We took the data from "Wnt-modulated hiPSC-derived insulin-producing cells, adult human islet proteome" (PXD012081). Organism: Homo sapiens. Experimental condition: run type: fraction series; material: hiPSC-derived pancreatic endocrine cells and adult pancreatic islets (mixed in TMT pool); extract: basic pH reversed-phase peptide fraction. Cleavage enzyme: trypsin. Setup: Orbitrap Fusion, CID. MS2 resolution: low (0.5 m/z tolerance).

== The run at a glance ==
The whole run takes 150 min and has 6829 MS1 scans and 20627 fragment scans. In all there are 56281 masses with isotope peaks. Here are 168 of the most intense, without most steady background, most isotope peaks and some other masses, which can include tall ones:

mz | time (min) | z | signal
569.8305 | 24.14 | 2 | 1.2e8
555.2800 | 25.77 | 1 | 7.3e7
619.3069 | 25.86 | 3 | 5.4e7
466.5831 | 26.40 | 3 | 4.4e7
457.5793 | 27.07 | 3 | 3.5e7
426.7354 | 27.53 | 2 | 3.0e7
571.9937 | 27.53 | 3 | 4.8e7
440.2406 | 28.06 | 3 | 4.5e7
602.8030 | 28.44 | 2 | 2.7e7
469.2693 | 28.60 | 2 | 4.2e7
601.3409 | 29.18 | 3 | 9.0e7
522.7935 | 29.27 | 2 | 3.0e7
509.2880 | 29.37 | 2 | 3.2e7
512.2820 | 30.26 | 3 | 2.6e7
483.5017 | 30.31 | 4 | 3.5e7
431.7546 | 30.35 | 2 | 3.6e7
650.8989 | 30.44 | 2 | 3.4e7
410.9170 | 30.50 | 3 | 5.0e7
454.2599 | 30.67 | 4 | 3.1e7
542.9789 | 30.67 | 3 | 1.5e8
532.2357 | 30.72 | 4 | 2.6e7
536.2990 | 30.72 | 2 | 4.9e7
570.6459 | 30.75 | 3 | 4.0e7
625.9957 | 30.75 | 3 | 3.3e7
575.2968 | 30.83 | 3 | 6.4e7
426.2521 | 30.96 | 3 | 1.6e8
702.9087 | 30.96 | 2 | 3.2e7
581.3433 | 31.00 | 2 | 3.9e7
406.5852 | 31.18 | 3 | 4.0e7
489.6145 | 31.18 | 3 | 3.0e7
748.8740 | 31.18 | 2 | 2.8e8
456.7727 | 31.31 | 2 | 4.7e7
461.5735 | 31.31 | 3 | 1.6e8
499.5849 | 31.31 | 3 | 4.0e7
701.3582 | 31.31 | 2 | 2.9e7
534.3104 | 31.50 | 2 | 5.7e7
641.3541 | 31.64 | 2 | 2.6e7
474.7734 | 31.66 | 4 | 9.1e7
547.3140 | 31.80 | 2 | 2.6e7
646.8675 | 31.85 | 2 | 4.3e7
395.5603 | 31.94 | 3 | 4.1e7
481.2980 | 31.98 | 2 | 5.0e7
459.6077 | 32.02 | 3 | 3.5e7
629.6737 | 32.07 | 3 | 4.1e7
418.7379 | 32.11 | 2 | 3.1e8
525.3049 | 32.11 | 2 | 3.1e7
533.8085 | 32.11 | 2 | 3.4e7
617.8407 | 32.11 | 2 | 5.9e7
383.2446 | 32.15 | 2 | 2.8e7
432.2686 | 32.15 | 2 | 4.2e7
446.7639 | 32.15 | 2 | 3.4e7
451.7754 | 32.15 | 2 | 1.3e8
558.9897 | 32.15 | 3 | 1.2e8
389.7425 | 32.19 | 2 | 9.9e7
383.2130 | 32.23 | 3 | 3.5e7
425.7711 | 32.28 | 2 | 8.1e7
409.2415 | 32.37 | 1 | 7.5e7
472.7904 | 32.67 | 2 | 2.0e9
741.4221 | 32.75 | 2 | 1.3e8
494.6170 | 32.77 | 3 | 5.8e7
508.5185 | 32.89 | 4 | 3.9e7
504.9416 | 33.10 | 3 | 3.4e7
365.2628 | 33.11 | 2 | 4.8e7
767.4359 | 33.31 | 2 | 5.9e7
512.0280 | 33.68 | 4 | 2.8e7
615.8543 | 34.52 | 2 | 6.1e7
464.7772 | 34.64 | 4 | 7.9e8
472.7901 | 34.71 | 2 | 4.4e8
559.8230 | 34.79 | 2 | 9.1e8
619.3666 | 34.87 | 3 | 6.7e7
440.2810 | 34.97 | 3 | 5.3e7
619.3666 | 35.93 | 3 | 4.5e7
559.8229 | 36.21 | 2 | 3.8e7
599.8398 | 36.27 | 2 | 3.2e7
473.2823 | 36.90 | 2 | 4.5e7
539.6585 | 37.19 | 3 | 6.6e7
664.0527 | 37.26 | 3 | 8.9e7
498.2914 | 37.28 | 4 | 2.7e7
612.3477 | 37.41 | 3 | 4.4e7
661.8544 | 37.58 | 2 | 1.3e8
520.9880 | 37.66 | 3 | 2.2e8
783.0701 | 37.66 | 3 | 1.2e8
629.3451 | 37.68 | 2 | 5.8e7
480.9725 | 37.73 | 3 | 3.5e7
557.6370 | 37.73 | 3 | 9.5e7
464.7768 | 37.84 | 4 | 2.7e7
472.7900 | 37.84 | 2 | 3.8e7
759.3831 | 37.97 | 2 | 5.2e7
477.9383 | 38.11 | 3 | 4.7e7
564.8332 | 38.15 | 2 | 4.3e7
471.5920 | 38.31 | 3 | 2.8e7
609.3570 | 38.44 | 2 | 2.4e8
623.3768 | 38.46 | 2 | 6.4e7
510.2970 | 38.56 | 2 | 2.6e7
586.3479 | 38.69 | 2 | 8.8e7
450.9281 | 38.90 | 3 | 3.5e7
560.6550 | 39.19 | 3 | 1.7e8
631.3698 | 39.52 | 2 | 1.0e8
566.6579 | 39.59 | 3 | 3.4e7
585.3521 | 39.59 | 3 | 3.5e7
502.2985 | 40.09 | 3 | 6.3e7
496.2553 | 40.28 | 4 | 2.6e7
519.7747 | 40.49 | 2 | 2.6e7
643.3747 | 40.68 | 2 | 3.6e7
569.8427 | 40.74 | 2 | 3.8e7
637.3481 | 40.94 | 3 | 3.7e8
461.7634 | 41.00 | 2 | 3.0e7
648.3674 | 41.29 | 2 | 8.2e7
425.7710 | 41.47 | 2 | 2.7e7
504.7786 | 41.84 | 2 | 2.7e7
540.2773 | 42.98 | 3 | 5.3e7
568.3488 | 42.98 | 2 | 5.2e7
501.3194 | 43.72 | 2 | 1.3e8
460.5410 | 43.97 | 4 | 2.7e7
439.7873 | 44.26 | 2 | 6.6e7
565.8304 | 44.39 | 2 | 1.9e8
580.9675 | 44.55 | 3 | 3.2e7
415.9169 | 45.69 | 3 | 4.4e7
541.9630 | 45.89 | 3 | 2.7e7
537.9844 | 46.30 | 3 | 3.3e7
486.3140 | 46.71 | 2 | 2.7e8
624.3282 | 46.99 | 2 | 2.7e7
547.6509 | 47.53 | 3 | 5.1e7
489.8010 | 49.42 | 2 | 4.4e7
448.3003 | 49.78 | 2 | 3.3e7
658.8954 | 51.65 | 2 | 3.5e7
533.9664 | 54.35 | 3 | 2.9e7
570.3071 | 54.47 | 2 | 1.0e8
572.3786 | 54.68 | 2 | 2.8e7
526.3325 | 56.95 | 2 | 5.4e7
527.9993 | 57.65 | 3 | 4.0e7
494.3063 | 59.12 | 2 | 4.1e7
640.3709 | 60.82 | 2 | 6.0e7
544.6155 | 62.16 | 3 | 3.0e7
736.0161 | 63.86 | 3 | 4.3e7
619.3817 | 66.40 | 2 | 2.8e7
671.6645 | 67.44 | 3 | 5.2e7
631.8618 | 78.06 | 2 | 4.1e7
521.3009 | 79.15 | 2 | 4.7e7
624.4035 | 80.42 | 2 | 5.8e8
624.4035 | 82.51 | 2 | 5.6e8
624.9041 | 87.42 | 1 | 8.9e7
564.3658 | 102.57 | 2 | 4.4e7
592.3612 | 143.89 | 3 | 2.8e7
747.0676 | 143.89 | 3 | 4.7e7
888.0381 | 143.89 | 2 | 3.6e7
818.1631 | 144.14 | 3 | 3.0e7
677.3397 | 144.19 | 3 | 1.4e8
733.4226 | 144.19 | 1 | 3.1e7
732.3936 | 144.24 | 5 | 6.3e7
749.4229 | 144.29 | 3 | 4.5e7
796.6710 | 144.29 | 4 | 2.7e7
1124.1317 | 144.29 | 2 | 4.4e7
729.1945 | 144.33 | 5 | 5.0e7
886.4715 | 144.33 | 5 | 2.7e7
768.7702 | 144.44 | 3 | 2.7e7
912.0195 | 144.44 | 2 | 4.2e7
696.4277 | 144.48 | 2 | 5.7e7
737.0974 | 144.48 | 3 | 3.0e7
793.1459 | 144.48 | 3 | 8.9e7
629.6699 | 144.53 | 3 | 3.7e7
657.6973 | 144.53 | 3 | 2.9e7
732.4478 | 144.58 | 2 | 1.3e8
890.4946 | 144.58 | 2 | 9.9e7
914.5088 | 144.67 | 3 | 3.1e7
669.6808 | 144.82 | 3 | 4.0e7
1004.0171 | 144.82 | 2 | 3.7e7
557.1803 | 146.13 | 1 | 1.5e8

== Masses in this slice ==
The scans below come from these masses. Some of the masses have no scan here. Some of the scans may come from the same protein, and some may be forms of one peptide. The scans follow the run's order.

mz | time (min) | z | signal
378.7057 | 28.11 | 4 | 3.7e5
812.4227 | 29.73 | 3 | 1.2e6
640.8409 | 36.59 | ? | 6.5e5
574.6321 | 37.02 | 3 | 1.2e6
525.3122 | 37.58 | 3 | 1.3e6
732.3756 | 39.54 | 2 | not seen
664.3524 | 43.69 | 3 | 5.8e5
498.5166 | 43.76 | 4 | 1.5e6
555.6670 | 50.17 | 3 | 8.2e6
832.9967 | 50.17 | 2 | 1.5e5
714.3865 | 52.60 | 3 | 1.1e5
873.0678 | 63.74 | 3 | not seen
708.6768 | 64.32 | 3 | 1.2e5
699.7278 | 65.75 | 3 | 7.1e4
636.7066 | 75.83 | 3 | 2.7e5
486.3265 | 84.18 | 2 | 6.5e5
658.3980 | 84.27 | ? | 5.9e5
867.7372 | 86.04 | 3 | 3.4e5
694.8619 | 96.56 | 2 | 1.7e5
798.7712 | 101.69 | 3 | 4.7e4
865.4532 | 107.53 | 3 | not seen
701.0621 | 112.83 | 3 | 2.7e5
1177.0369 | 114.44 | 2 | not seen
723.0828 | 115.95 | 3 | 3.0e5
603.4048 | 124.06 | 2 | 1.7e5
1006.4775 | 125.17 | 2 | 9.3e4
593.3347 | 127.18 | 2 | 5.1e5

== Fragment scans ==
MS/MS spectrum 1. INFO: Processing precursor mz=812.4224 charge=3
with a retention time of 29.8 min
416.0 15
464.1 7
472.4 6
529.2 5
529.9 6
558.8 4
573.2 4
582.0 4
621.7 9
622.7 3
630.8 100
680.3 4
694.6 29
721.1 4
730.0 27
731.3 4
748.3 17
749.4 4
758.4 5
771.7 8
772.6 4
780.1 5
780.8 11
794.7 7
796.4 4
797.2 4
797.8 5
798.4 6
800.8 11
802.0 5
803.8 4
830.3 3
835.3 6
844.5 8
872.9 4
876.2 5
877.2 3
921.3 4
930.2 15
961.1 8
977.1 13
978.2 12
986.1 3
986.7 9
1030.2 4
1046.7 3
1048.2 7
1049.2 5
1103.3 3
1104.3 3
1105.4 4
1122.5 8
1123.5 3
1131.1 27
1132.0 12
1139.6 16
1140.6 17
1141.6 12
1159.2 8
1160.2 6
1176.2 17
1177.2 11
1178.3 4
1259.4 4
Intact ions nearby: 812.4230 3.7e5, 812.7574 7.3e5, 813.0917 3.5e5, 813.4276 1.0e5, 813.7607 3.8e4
Ions assigned: y4 (464.1) | y7 +GNI (748.3) | y8 +Q (876.2) | y9 +T (977.1) | y10 +A (1048.2) | y11 +Q (1176.2) | b3 +(+229.16)-NK(+229.16)E (830.3) | b3++ (416.0) | b7 (1259.4) | b7++ (630.8) | b8++ +Q (694.6) | b10++ +AT (780.8) | b12++ +QG (872.9) | b13++ +N (930.2) | b14++ +I (986.7) | b17++ +SSD (1131.1) | b9++ or y7-H2O (730.0) | y7 M+1 (749.4) | y8 M+1 (877.2) | y10 M+1 (1049.2) | y11 M+1 (1177.2)
Rank 1: (+229.16)-NK(+229.16)EINSDQATQGNISSDR
P(correct): 0.99

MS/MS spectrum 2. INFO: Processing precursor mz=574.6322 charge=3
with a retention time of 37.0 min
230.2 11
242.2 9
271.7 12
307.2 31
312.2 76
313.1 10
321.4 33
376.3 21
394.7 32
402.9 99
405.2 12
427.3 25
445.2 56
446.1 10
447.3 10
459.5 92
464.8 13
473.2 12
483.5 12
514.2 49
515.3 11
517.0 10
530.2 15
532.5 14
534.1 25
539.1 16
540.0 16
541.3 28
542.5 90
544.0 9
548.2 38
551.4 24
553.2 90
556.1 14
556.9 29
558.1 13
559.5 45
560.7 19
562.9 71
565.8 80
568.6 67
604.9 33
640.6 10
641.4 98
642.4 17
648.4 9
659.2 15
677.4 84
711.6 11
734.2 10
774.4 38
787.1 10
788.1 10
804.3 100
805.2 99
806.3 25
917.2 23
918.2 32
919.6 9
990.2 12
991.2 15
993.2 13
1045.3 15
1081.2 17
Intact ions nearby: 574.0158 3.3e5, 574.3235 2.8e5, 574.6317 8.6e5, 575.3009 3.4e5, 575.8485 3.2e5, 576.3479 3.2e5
Ions assigned: y2 +HR (312.2) | y4 +SN(+0.98) (514.2) | y5 +Y (677.4) | y7 +IQ (918.2) | y8++ +Y (541.3) | b2 +(+229.16)-SQ (445.2) | b4 +PV (641.4) | b5 +Y (804.3) | b6++ +I (459.5) | b8++ +QY (604.9) | b9++ +S (648.4) | b11++ +N(+0.98)H (774.4) | y5-H2O (659.2) | y6++ or b5++ (402.9) | y3 or b2-H2O (427.3) | precursor-H2O+++ (568.6) | b2 M+1 (446.1) | y4 M+1 (515.3) | b4 M+1 (642.4)
Rank 1: (+229.16)-SQPVYIQYSN(+0.98)HR
P(correct): 0.95

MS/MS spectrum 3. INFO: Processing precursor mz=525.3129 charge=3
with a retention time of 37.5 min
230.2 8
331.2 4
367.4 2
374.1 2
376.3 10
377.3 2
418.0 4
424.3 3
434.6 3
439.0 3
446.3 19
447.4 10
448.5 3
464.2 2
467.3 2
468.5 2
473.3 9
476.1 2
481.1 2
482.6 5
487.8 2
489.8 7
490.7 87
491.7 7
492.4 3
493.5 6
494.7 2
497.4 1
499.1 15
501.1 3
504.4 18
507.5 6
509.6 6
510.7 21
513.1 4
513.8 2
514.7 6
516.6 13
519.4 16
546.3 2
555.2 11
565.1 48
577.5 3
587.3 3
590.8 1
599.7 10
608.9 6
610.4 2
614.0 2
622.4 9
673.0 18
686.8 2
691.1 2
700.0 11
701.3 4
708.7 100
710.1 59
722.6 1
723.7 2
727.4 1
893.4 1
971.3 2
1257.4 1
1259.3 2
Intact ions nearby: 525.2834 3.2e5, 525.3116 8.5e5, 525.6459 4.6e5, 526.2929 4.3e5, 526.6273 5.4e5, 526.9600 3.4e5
Ions assigned: y1 +K(+229.16) (376.3) | y4++ +YTK(+229.16) (499.1) | y5++ +M (565.1) | y6++ +D (622.4) | b1 +(+229.16)-T (331.2) | b2 +D (446.3) | b6++ (599.7) | precursor-H2O+++ (519.4) | y1 M+1 (377.3)
Rank 1: (+229.16)-TDMYTK(+229.16)K(+229.16)
P(correct): 0.99

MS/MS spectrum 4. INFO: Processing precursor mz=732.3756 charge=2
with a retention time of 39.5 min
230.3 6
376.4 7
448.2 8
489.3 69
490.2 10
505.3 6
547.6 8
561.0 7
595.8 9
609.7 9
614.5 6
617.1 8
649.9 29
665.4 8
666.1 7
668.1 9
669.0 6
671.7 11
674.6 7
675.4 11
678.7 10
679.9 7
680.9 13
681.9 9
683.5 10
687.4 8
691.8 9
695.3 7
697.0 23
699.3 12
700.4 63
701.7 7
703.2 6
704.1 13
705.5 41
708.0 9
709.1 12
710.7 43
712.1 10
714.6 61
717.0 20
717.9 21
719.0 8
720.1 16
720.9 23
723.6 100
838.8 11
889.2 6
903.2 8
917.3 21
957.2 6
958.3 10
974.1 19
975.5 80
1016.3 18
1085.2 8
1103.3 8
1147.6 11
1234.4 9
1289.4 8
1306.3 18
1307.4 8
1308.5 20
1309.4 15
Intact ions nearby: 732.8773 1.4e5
Ions assigned: y4 (448.2) | y8 (975.5) | y10 +GD (1147.6) | b3 +(+229.16)-SGD (489.3) | precursor-H2O++ (723.6) | b3 M+1 (490.2)
Rank 1: (+229.16)-SGDQNWVSVSR
P(correct): 0.99

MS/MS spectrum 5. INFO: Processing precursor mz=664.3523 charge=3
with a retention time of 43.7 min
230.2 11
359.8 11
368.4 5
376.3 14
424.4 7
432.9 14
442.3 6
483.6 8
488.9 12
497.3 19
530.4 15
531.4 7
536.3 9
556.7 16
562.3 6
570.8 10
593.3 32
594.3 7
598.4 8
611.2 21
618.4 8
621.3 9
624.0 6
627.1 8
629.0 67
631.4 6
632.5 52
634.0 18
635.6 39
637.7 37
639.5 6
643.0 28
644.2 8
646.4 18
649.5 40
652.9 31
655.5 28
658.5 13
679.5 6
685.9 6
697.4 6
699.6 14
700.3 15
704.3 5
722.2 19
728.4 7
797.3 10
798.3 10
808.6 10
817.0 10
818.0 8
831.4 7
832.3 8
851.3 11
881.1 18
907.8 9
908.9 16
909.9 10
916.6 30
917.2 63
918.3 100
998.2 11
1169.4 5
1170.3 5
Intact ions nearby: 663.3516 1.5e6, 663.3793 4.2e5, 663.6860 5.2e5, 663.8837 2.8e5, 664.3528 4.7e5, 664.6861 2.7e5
Ions assigned: y1 +K(+229.16) (376.3) | y2 +C(+57.02) (536.3) | y3 +G (593.3) | y4 +E (722.2) | y5 +E (851.3) | y8++ +EEF (629.0) | y9++ +H (697.4) | y11++ +LR (832.3) | b2 +(+229.16)-VL (442.3) | b3 +R (598.4) | b4++ +H (368.4) | b5++ +E (432.9) | b6++ +E (497.3) | b7++ +F (570.8) | b8++ +E (635.6) | b9++ +E (700.3) | b10++ +G (728.4) | b11++ +C(+57.02) (808.6) | y4-H2O (704.3) | precursor-H2O+++ (658.5) | y3 M+1 (594.3)
Rank 1: (+229.16)-VLRHEEFEEGC(+57.02)K(+229.16)
P(correct): 0.99

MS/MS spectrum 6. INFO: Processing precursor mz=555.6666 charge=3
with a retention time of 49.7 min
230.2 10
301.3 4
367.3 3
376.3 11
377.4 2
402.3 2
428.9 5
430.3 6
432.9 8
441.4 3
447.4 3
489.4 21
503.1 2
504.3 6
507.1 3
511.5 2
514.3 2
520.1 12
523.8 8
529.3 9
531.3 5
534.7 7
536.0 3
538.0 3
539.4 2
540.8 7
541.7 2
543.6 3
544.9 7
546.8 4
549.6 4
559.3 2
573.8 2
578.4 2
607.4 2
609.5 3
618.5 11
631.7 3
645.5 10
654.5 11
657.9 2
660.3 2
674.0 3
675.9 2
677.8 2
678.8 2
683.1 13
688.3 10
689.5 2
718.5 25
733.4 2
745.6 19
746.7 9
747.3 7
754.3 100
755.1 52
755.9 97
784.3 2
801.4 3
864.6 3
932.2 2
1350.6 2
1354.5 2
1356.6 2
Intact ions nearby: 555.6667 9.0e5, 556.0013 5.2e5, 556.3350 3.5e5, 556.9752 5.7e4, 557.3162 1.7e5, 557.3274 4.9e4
Ions assigned: y1 +K(+229.16) (376.3) | y2 +K(+229.16) (733.4) | y2++ (367.3) | y3 +M (864.6) | y3++ (432.9) | y4++ +I (489.4) | y6++ +EE (618.5) | y7++ +E (683.1) | b1 +(+229.16)-A (301.3) | b2 +E (430.3) | b3 +E (559.3) | b4 +E (688.3) | b5 +I (801.4) | b7++ +MK(+229.16) (645.5) | y5-H2O++ (544.9) | y6-H2O++ (609.5) | y7-H2O++ (674.0) | a2 (402.3) | a3 (531.3) | y1 M+1 (377.4) | b4 M+1 (689.5)
Rank 1: (+229.16)-AEEEIMK(+229.16)K(+229.16)
P(correct): 0.99

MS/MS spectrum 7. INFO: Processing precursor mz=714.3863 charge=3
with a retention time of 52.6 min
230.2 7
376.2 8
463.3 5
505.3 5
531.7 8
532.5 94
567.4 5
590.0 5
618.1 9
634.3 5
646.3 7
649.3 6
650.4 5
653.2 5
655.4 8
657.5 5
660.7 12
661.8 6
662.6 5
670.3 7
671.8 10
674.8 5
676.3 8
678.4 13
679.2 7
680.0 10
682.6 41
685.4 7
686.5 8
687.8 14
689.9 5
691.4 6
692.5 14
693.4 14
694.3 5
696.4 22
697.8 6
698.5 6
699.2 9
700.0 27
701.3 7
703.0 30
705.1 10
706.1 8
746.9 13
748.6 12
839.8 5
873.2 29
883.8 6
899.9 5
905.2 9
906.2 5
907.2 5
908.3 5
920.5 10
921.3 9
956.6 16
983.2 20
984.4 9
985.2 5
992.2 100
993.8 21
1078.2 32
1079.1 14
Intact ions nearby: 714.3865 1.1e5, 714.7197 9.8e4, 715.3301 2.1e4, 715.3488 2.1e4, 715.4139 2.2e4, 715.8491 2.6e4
Ions assigned: y1 +K(+229.16) (376.2) | y3 +WS (649.3) | y5++ +GK(+229.16) (532.5) | y9++ (748.6) | b4 (646.3) | b5 +G (703.0) | b8 +PYD (1078.2) | b10++ +GK(+229.16) (746.9) | b11++ +W (839.8) | a4 (618.1) | b8 M+1 (1079.1)
Rank 1: (+229.16)-AAC(+57.02)NGPYDGK(+229.16)WSK(+229.16)
P(correct): 0.99

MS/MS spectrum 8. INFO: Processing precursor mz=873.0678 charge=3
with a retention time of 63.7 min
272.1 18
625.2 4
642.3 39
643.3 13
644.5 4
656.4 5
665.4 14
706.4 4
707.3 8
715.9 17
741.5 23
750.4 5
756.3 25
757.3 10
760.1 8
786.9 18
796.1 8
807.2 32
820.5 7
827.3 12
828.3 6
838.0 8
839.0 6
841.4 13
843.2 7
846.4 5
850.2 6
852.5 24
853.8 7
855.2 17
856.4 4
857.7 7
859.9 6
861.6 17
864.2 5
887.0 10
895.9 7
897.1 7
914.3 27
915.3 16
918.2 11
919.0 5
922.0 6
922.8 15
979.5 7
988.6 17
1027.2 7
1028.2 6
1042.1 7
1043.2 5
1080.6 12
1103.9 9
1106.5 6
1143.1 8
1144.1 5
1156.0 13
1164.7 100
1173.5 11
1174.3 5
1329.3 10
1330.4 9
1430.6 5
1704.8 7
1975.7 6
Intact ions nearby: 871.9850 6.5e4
Ions assigned: y2 +PR (272.1) | y6 (642.3) | y7 +N (756.3) | y8 +A (827.3) | y9 +S (914.3) | y10 +I (1027.2) | y16 (1704.8) | b9 (1329.3) | b9++ (665.4) | b10 +T (1430.6) | b10++ (715.9) | b12++ +C(+57.02)I (852.5) | b13++ +S (895.9) | b15 +AN (1975.7) | b15++ (988.6) | b17++ +PS (1080.6) | b19++ +SV (1173.5) | y6-NH3 (625.2) | b11-H2O++ (786.9) | b12-H2O++ (843.2) | b13-H2O++ (887.0) | b15-H2O++ (979.5) | b19-H2O++ (1164.7) | b14-H2O++ or b14-NH3++ (922.8) | y6 M+1 (643.3) | y7 M+1 (757.3) | y8 M+1 (828.3) | y9 M+1 (915.3) | b9 M+1 (1330.4)
Rank 1: (+229.16)-VYC(+57.02)NM(+15.99)ETGETC(+57.02)ISANPSSVPR
P(correct): 0.99

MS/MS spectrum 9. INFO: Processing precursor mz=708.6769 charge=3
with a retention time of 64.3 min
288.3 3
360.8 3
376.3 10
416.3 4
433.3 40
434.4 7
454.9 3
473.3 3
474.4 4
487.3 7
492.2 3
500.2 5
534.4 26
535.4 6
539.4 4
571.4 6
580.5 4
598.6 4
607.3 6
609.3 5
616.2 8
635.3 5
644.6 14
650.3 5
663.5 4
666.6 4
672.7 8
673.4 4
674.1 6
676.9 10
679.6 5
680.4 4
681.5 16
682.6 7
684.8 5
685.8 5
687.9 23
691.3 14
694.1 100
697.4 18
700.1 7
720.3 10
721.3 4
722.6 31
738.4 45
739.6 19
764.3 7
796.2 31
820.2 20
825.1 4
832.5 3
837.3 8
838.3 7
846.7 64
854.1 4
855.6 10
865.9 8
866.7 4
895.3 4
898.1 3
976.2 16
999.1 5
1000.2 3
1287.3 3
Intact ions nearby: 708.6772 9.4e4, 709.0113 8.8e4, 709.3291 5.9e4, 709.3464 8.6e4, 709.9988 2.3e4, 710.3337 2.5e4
Ions assigned: y1 +K(+229.16) (376.3) | y2 +G (433.3) | y3 +T (534.4) | y4 +F (681.5) | b3 +(+229.16)-DTY (609.3) | b8++ (644.6) | b10++ +VG (722.6) | b11++ +F (796.2) | b12++ +T (846.7) | y2-NH3 (416.3) | y4-H2O (663.5) | b4-H2O (720.3) | b8-H2O++ (635.3) | b13-H2O++ (865.9) | y10++ or b9++ (694.1) | b4 or y5 (738.4) | y2 M+1 (434.4) | y3 M+1 (535.4) | y4 M+1 (682.6) | b4-H2O M+1 (721.3)
Rank 1: (+229.16)-DTYEC(+57.02)TC(+57.02)QVGFTGK(+229.16)
P(correct): 0.99

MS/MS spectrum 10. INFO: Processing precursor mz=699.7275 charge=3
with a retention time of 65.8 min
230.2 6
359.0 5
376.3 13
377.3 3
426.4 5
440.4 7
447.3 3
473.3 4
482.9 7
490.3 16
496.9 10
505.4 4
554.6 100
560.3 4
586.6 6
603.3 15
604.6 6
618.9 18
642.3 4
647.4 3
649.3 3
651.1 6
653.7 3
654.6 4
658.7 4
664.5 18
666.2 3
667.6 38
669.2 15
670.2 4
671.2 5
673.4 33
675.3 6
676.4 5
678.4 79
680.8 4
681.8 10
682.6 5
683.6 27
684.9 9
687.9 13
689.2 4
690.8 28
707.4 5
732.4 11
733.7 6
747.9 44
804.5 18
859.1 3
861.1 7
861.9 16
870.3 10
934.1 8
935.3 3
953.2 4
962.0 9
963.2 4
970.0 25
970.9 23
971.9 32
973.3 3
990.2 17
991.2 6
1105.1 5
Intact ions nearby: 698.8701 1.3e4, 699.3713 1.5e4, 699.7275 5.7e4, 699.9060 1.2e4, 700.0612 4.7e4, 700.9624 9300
Ions assigned: y1 +K(+229.16) (376.3) | y2 +N (490.3) | y3 +L (603.3) | y4 +E (732.4) | y10++ (870.3) | b3++ +(+229.16)-EK(+229.16)Y (440.4) | b4++ +I (496.9) | b5++ +D (554.6) | b6++ +Q(+0.98) (618.9) | b7++ +E (683.6) | b8++ +E (747.9) | b9++ +L (804.5) | y2-NH3 (473.3) | y1 M+1 (377.3)
Rank 1: (+229.16)-EK(+229.16)YIDQ(+0.98)EELNK(+229.16)
P(correct): 0.98

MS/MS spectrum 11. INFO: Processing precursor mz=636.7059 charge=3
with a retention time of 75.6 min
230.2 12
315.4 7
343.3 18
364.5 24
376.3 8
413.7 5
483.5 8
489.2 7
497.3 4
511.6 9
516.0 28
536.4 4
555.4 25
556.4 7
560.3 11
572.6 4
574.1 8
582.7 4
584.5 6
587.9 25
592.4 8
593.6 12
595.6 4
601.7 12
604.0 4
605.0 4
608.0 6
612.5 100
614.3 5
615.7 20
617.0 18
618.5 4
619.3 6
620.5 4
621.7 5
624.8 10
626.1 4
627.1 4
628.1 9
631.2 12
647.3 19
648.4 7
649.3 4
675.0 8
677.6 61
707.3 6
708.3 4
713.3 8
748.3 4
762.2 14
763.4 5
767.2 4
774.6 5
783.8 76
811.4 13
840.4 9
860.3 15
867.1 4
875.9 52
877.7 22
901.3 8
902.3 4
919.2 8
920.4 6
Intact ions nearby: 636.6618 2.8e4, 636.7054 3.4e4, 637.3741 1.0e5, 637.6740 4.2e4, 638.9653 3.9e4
Ions assigned: y1 +K(+229.16) (376.3) | y4 +SPS (647.3) | y5 +D (762.2) | y8++ +SFK(+229.16) (677.6) | y10++ +PD (783.8) | b1 +(+229.16)-L (343.3) | b3 +PD (555.4) | b6++ +SFK(+229.16) (574.1) | b8++ +DS (675.0) | y3 or y6++ (560.3) | b3 M+1 (556.4) | y4 M+1 (648.4) | y5 M+1 (763.4)
Rank 1: (+229.16)-LPDSFK(+229.16)DSPSK(+229.16)
P(correct): 0.95

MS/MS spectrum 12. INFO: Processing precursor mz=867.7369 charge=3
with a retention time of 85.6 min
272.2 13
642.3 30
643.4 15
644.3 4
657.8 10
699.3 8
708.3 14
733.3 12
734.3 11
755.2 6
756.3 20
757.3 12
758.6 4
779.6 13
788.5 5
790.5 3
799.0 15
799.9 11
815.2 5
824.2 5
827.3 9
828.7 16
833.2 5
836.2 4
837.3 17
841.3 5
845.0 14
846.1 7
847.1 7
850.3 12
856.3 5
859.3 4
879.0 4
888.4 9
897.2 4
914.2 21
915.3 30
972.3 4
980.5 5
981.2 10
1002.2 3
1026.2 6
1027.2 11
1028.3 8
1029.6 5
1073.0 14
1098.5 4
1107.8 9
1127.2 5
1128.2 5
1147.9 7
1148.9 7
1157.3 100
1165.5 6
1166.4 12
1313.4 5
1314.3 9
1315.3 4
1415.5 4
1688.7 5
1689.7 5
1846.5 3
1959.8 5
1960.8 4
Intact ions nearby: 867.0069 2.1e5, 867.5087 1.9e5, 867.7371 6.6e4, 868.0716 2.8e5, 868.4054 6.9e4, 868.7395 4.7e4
Relative to scan 8, the neutral mass is about 15.99 Da lighter. The peaks in common include scan 8's y2, y6, y7 and y8. Shifted by that mass, divided by the ion's charge: that scan's b9 to 1313.4, b10++ to 708.3, b15 to 1959.8, b15++ to 980.5, b19++ to 1165.5.
Ions assigned: y2 +PR (272.2) | y6 (642.3) | y7 +N (756.3) | y8 +A (827.3) | y15++ (788.5) | b5 (897.2) | b6 +E (1026.2) | b9 +TGE (1313.4) | b10++ +T (708.3) | b15 (1959.8) | b15++ (980.5) | b19++ (1165.5) | b8-H2O (1166.4) | b13-H2O++ (879.0) | y9 or b14-H2O++ (914.2) | y6 M+1 (643.4) | y7 M+1 (757.3) | b15 M+1 (1960.8)
Rank 1: (+229.16)-VYC(+57.02)NMETGETC(+57.02)ISANPSSVPR
P(correct): 0.99

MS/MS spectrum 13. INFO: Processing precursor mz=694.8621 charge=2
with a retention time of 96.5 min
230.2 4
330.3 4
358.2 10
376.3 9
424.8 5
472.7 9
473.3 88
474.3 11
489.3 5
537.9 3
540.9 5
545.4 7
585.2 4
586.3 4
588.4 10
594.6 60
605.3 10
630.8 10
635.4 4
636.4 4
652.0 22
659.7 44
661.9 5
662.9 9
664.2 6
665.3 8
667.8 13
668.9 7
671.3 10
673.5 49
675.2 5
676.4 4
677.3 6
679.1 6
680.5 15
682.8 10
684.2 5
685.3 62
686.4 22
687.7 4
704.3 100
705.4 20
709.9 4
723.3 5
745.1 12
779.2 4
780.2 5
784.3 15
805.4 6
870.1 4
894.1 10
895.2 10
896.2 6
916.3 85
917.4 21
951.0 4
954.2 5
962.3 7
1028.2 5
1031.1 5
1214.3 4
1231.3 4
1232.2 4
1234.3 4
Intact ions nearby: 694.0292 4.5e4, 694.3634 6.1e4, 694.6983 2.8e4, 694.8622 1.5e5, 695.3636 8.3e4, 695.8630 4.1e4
Ions assigned: y4 (605.3) | y5 +V (704.3) | y7 +PD (916.3) | b1 +(+229.16)-Q (358.2) | b2 +D (473.3) | b4 +PD (685.3) | b5 +V (784.3) | y4-NH3 (588.4) | a1 (330.3) | b2 M+1 (474.3) | b4 M+1 (686.4) | y5 M+1 (705.4) | y7 M+1 (917.4)
Rank 1: (+229.16)-QDPDVPFWR
P(correct): 0.98

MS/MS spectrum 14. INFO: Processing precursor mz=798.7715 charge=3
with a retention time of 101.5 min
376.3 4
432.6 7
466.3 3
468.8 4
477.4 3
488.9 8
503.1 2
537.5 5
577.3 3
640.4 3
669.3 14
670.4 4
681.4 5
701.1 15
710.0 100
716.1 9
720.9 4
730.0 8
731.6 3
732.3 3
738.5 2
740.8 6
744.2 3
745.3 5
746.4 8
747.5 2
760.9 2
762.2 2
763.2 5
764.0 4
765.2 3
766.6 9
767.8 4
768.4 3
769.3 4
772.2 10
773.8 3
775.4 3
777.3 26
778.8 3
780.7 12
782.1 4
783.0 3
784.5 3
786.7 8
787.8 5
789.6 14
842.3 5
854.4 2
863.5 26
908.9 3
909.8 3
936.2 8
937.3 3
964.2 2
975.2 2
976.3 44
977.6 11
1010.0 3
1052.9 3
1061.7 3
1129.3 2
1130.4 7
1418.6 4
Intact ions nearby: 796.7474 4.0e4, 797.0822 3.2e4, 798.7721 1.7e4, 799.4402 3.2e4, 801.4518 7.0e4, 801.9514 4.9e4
Ions assigned: y6 (681.4) | y15 (1418.6) | y15++ (710.0) | y16++ +L (766.6) | b5 (669.3) | b8 +PPL (976.3) | b14++ (730.0) | y15-H2O++ or y15-NH3++ (701.1) | b7 or y18++ (863.5) | b5 M+1 (670.4)
Rank 1: (+229.16)-SSPPAPPLPPGSGSPGTPQALPR
P(correct): 0.90

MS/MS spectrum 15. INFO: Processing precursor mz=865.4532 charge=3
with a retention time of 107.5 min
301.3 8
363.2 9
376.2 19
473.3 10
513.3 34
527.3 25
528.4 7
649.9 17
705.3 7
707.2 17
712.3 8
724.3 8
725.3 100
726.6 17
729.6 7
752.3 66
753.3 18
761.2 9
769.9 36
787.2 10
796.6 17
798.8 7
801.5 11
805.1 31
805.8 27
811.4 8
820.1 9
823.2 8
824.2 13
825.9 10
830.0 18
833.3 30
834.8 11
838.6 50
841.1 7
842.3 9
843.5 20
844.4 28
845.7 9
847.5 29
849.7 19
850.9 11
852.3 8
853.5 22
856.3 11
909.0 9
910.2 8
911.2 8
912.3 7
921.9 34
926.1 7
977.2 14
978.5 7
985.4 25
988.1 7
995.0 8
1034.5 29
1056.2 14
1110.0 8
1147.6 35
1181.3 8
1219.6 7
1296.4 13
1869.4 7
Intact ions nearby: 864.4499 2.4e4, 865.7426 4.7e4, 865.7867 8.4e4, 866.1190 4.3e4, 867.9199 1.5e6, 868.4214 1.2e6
Ions assigned: y1 +K(+229.16) (376.2) | y2 +H (513.3) | y4 +PD (725.3) | y4++ (363.2) | y5 +L (838.6) | y6 +F (985.4) | y9++ +NQA (649.9) | y14++ (921.9) | y18++ (1147.6) | b1 +(+229.16)-A (301.3) | b3 +PE (527.3) | b5 +PQ (752.3) | b10 (1296.4) | b12++ +NQ (769.9) | b13++ +A (805.1) | b18++ (1110.0) | a5 (724.3) | y10++ or y4-H2O (707.2) | b8 or y16++ (1034.5) | b3 M+1 (528.4) | b5 M+1 (753.3)
Rank 1: (+229.16)-APEPQPQGFDNQAFLPDHK(+229.16)
P(correct): 0.99

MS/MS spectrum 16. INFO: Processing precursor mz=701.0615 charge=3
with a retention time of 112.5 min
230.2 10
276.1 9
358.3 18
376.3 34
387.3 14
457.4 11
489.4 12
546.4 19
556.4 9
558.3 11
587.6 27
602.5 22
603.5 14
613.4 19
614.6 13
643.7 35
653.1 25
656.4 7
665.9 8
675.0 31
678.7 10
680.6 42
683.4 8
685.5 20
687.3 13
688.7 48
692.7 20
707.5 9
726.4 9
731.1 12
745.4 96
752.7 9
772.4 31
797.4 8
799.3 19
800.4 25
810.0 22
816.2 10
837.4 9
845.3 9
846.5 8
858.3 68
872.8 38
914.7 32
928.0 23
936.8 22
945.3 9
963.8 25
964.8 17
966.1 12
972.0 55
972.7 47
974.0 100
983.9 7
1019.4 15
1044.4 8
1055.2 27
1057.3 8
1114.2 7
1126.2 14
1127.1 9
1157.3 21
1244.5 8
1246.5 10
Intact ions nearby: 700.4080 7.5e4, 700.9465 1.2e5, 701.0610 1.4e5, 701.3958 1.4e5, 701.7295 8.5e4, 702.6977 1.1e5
Ions assigned: y3 +LVR (387.3) | y5 +PE (613.4) | y6 +L (726.4) | y7 +A (797.4) | y9++ +K(+229.16)M (643.7) | y11++ +EE (772.4) | y12++ +E (837.4) | y13++ +A (872.8) | b1 +(+229.16)-Q (358.3) | b3 +AE (558.3) | b4 +E (687.3) | b6++ +EK(+229.16) (587.6) | b7++ +M (653.1) | b8++ +A (688.7) | b9++ +L (745.4) | b11++ +PE (858.3) | b12++ +L (914.7) | b5-NH3 (799.3)
Rank 1: (+229.16)-QAEEEK(+229.16)MALPELVR
P(correct): 0.99

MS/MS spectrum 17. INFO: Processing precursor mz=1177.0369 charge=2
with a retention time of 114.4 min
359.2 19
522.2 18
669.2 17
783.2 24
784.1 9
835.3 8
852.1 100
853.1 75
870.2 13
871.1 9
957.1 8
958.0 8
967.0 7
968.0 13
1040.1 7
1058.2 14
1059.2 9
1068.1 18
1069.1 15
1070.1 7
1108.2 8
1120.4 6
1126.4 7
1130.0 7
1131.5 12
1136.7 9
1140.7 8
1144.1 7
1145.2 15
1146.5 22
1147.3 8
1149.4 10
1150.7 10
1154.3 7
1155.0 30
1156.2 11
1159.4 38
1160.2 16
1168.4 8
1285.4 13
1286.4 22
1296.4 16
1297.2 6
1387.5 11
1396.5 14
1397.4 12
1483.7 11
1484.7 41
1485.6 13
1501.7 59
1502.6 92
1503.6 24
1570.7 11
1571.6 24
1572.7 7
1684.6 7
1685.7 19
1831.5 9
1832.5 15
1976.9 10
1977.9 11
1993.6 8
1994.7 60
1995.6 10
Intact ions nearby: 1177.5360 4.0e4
Ions assigned: y7 (852.1) | y8 +D (967.0) | y9 +T (1068.1) | y12 +TNL (1396.5) | y15 +NSS (1684.6) | y16 +F (1831.5) | b2 +(+229.16)-EY (522.2) | b3 +F (669.2) | b4 +N (783.2) | b5 +S (870.2) | b6 +S (957.1) | b7 +T (1058.2) | b9 +NL (1285.4) | b11 +TD (1501.7) | y7-NH3 (835.3) | b7-H2O (1040.1) | b8-H2O (1154.3) | b11-NH3 (1484.7) | b12-NH3 (1571.6) | y3 or b1 (359.2) | y13 or b11-H2O (1483.7) | y14 or b12-H2O (1570.7) | b15-H2O or y17-H2O (1976.9) | y17 or b15 (1994.7) | b4 M+1 (784.1) | b7 M+1 (1059.2) | y9 M+1 (1069.1) | y12 M+1 (1397.4) | b11-NH3 M+1 (1485.6) | b12-NH3 M+1 (1572.7)
Rank 1: (+229.16)-EYFNSSTNLTDSC(+57.02)MDLAR
P(correct): 0.99

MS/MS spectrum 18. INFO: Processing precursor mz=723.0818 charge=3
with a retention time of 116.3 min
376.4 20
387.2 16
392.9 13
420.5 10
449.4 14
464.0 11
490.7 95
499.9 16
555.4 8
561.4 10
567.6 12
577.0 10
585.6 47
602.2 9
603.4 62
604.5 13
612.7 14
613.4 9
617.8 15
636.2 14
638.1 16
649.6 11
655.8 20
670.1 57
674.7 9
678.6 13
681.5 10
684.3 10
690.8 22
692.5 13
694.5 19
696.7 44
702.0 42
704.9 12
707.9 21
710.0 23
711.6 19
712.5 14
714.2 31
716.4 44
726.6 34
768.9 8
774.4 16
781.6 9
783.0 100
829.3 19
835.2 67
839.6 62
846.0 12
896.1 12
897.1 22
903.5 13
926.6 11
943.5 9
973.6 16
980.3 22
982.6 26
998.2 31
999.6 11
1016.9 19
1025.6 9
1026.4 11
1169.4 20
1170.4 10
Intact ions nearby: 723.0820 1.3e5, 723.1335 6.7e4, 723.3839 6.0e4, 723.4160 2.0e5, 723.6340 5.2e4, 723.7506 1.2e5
Ions assigned: y4 (716.4) | y5 +I (829.3) | y6 +N (943.5) | y8 +PE (1169.4) | y8++ (585.6) | y10++ +IT (692.5) | b6 (897.1) | b7 +T (998.2) | b9++ +PE (612.7) | b11++ +NI (726.6) | b12++ +I (783.0) | b13++ +L (839.6) | b7-H2O++ (490.7) | y3 or b9-H2O++ (603.4) | b4 or b10++ (670.1) | y8 M+1 (1170.4)
Rank 1: (+229.16)-M(+15.99)VHGNITPENIILNK(+229.16)
P(correct): 0.99

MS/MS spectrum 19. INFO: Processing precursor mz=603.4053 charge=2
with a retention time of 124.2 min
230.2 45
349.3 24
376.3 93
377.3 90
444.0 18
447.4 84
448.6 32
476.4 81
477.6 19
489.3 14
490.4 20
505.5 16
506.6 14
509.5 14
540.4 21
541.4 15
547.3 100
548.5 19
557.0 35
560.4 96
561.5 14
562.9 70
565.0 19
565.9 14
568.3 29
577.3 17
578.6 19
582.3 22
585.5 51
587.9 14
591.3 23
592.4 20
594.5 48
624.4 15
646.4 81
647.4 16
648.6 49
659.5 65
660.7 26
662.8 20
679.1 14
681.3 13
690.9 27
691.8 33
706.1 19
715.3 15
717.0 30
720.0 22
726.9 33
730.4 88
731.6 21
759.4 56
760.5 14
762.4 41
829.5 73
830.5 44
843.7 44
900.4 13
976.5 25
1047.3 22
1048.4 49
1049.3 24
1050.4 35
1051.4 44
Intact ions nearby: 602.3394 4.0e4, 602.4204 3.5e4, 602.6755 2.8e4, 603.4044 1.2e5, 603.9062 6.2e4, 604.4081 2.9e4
Ions assigned: y1 +K(+229.16) (376.3) | y2 +A (447.4) | y3 +L (560.4) | y4 +V (659.5) | y5 +A (730.4) | y6 +V (829.5) | b2 +(+229.16)-FV (476.4) | b3 +A (547.3) | b4 +V (646.4) | b5 +L (759.4) | a1 (349.3) | precursor-H2O++ (594.5) | b3 M+1 (548.5) | y3 M+1 (561.5) | b4 M+1 (647.4) | y4 M+1 (660.7) | y5 M+1 (731.6) | b5 M+1 (760.5)
Rank 1: (+229.16)-FVAVLAK(+229.16)
P(correct): 0.99

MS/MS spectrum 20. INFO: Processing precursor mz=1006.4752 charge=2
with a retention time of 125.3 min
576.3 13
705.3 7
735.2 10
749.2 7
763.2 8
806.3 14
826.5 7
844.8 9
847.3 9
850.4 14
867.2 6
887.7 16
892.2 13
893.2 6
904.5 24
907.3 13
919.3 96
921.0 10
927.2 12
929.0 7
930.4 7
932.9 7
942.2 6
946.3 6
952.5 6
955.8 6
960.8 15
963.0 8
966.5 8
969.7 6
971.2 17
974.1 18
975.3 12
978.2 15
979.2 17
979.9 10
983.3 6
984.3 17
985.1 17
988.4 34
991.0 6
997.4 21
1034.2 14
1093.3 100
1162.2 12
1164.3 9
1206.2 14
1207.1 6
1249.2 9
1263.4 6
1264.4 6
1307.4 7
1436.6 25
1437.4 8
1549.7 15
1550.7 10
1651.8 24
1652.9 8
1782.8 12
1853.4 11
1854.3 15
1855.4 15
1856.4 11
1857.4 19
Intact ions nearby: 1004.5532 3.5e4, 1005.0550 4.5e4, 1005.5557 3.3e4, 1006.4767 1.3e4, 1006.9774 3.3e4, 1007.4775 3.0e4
Ions assigned: nothing assigned
Rank 1: no reliable match

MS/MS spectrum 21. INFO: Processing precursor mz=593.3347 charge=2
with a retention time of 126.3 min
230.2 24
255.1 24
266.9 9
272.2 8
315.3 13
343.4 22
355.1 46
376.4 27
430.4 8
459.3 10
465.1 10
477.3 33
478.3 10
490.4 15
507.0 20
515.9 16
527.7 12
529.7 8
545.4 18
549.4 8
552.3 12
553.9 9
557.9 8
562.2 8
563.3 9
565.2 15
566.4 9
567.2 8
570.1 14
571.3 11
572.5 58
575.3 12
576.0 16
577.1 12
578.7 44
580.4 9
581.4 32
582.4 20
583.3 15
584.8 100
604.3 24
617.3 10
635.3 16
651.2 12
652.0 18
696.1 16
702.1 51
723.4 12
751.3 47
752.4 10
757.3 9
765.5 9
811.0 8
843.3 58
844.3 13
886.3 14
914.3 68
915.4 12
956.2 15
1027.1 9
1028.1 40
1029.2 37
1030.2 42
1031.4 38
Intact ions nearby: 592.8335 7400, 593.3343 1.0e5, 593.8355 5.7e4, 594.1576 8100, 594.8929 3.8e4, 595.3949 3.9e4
Ions assigned: y2 +PR (272.2) | y5 +NFY (696.1) | y6 +F (843.3) | b2 +(+229.16)-IF (490.4) | b3 +N (604.3) | b4 +F (751.3) | b5 +Y (914.3) | y2-NH3 (255.1) | y4-NH3 (565.2) | a1 (315.3) | b4 M+1 (752.4) | y6 M+1 (844.3) | b5 M+1 (915.4)
Rank 1: (+229.16)-IFNFYPR
P(correct): 0.95

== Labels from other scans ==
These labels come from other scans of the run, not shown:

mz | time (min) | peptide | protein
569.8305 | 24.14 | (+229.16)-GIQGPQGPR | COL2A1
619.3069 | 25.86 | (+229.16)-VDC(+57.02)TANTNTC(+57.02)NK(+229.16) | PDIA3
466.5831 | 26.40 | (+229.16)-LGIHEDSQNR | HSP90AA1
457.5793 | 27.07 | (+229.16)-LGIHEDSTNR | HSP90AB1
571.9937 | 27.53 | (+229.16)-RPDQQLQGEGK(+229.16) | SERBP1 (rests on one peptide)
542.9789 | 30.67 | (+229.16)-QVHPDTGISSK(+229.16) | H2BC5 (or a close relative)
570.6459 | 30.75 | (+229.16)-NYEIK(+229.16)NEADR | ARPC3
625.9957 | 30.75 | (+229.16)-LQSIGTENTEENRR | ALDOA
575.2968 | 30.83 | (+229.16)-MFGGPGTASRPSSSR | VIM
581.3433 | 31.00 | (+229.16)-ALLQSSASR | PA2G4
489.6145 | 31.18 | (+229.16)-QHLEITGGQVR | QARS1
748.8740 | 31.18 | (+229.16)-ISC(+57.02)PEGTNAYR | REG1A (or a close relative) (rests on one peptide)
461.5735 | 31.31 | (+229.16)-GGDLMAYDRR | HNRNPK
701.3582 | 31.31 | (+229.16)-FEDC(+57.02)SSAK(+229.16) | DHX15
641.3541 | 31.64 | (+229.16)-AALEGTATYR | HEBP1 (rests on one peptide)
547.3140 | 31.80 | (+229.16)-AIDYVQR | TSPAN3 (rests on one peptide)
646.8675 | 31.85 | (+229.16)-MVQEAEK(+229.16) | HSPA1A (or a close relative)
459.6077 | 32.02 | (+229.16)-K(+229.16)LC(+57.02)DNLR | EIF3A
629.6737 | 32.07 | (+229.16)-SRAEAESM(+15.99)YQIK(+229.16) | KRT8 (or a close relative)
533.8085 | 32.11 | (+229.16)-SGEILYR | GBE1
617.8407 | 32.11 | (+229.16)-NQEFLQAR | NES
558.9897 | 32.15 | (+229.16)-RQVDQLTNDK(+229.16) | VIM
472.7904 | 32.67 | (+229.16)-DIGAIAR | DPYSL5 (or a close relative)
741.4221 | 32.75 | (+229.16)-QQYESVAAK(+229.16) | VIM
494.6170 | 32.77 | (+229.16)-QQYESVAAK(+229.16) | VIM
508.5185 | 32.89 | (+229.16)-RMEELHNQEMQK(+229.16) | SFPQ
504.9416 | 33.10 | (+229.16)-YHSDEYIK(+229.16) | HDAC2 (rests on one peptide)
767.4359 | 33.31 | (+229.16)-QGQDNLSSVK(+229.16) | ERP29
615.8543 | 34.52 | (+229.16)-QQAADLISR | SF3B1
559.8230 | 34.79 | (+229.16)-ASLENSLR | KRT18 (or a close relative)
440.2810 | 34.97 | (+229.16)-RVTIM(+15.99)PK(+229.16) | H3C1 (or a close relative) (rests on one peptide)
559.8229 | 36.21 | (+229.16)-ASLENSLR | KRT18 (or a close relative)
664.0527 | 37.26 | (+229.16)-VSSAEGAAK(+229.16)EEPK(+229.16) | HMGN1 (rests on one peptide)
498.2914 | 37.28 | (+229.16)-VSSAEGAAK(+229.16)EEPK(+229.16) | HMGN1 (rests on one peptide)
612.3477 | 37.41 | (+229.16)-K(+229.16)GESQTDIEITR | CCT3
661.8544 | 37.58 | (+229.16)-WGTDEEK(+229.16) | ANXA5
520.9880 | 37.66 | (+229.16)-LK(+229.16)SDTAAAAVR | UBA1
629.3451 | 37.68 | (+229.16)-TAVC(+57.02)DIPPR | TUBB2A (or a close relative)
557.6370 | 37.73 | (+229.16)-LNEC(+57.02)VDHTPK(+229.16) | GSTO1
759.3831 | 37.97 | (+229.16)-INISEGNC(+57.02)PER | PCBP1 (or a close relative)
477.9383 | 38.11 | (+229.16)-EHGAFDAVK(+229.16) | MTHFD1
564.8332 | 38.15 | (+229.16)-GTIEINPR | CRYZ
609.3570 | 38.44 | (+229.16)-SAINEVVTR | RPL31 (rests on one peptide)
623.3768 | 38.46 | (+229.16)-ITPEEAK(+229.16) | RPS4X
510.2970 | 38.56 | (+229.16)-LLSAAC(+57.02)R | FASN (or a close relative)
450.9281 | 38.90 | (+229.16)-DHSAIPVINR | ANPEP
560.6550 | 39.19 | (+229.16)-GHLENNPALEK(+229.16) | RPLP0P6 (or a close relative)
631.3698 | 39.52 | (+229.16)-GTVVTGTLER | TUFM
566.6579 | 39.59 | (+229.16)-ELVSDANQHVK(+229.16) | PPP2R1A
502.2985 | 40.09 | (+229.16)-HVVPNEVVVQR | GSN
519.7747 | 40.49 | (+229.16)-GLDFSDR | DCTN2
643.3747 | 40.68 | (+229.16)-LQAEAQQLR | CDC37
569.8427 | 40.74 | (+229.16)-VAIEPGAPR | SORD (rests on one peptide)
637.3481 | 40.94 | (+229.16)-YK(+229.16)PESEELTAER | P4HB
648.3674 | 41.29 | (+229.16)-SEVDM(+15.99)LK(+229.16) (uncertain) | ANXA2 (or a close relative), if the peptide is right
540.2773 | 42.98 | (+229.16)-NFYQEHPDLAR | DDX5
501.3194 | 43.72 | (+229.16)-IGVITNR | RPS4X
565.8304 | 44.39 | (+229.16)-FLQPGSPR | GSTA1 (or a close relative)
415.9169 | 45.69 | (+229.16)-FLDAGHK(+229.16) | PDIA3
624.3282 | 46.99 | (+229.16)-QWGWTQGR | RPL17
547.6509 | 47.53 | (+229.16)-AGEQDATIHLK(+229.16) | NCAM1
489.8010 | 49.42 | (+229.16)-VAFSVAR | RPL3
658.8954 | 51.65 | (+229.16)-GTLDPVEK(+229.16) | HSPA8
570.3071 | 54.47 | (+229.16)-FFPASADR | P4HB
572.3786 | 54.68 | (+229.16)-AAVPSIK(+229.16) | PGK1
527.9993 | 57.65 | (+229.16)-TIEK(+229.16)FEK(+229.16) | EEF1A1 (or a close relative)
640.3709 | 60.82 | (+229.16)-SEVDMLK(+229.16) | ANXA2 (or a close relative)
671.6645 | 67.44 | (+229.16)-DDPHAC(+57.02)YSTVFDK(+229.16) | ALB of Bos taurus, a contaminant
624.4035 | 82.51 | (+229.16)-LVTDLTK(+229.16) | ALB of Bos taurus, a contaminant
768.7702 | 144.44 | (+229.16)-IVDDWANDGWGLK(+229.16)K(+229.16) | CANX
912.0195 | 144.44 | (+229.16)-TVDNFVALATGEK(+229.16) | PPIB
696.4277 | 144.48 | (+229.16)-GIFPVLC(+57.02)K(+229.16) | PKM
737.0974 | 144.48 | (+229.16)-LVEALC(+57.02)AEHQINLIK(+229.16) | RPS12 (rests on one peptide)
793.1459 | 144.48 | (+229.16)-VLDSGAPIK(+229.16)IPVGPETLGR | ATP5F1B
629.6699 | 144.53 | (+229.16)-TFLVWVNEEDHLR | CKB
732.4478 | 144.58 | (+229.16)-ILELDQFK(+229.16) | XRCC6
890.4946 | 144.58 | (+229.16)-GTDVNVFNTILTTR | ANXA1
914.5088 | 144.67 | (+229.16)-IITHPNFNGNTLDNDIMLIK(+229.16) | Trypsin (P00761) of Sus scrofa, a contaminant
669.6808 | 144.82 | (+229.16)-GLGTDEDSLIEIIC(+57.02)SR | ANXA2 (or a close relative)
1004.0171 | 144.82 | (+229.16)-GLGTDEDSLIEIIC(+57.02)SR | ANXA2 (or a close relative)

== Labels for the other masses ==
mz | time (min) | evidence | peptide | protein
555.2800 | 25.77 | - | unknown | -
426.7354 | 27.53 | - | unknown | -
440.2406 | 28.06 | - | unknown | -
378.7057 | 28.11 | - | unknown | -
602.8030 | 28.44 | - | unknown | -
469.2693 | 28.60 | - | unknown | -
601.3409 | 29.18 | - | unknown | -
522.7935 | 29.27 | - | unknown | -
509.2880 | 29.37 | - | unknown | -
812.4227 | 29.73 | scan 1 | (+229.16)-NK(+229.16)EINSDQATQGNISSDR | PDS5A
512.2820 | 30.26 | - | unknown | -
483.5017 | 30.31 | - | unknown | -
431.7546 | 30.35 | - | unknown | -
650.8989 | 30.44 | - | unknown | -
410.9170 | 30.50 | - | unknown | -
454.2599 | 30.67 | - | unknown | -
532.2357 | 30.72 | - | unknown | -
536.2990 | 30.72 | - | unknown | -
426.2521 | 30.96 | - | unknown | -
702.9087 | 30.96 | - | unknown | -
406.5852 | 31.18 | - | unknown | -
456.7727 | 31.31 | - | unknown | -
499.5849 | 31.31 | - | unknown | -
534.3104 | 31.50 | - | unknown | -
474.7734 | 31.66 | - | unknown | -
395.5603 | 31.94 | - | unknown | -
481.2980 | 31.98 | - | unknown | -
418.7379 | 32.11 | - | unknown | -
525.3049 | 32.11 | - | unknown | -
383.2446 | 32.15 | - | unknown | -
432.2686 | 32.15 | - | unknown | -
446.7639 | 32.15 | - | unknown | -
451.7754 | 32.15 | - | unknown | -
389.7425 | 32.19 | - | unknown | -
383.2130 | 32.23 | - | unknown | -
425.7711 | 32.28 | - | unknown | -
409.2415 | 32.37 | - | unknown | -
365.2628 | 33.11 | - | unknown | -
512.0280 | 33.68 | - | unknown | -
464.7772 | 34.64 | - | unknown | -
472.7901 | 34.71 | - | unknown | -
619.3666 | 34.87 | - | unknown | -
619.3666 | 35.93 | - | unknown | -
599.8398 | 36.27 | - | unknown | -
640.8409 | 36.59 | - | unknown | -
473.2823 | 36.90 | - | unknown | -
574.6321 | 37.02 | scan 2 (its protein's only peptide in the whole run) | (+229.16)-SQPVYIQYSN(+0.98)HR | PTBP3 (rests on one peptide)
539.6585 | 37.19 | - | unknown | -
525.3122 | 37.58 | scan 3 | (+229.16)-TDMYTK(+229.16)K(+229.16) | SMARCC2
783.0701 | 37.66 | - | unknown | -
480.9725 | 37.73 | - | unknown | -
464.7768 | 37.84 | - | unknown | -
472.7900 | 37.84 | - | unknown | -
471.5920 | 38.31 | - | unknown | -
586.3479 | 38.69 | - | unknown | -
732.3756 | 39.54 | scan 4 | (+229.16)-SGDQNWVSVSR | BRD8
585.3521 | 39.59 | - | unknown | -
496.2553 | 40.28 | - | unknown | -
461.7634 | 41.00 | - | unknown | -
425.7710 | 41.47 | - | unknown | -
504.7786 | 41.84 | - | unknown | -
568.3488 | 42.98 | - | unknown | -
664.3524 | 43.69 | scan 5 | (+229.16)-VLRHEEFEEGC(+57.02)K(+229.16) | GLOD4 (or a close relative)
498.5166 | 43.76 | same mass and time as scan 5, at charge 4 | (+229.16)-VLRHEEFEEGC(+57.02)K(+229.16) | GLOD4 (or a close relative)
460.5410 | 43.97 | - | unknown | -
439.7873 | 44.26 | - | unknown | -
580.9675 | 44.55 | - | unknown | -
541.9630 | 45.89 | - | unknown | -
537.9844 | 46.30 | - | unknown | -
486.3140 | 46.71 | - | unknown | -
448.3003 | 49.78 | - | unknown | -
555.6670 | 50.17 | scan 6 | (+229.16)-AEEEIMK(+229.16)K(+229.16) | IGF2BP3
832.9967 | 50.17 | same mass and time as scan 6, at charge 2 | (+229.16)-AEEEIMK(+229.16)K(+229.16) | IGF2BP3
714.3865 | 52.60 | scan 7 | (+229.16)-AAC(+57.02)NGPYDGK(+229.16)WSK(+229.16) | GLOD4 (or a close relative)
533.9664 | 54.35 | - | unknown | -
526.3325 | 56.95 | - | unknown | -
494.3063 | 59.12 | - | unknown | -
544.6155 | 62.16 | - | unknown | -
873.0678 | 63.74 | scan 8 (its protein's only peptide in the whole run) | (+229.16)-VYC(+57.02)NM(+15.99)ETGETC(+57.02)ISANPSSVPR | COL5A2 (rests on one peptide)
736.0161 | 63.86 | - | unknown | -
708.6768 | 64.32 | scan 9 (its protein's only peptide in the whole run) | (+229.16)-DTYEC(+57.02)TC(+57.02)QVGFTGK(+229.16) | NOTCH2 (or a close relative) (rests on one peptide)
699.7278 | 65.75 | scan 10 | (+229.16)-EK(+229.16)YIDQ(+0.98)EELNK(+229.16) | HSP90AA1 (or a close relative)
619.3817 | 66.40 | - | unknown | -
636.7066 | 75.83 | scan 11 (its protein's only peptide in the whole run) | (+229.16)-LPDSFK(+229.16)DSPSK(+229.16) | STOM (rests on one peptide)
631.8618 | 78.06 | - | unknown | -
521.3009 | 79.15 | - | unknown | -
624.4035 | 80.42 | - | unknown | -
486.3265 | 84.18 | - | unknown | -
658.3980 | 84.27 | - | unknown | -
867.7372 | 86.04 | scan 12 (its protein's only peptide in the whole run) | (+229.16)-VYC(+57.02)NMETGETC(+57.02)ISANPSSVPR | COL5A2 (rests on one peptide)
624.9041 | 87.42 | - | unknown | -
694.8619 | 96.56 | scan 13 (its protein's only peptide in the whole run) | (+229.16)-QDPDVPFWR | EDC4 (rests on one peptide)
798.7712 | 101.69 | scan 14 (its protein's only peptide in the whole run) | (+229.16)-SSPPAPPLPPGSGSPGTPQALPR | SH3BP1 (rests on one peptide)
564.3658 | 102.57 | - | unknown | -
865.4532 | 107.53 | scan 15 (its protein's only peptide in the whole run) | (+229.16)-APEPQPQGFDNQAFLPDHK(+229.16) | CDHR5 (rests on one peptide)
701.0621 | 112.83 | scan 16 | (+229.16)-QAEEEK(+229.16)MALPELVR | USP5
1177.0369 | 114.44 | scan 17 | (+229.16)-EYFNSSTNLTDSC(+57.02)MDLAR | NBAS
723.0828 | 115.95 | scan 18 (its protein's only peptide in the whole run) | (+229.16)-M(+15.99)VHGNITPENIILNK(+229.16) | SCYL2 (rests on one peptide)
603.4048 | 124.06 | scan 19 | (+229.16)-FVAVLAK(+229.16) | QSOX1
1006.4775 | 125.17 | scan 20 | unknown | -
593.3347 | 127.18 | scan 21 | (+229.16)-IFNFYPR | DPYSL4
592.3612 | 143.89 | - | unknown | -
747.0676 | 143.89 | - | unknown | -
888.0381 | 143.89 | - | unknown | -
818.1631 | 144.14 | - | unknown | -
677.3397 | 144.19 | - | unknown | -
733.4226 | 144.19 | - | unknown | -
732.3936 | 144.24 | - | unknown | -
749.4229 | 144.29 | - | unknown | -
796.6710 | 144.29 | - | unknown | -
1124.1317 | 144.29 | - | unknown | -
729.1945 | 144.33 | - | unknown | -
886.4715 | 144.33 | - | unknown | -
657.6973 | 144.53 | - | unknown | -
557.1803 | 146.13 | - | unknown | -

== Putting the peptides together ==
- Scans 5 and 7: 2 peptides of Isoform 2 of Glyoxalase domain-containing protein 4 (GLOD4, Q9HC38-2). These scans cover residues 31-55 of its 298 residues. Each could also come from a close relative.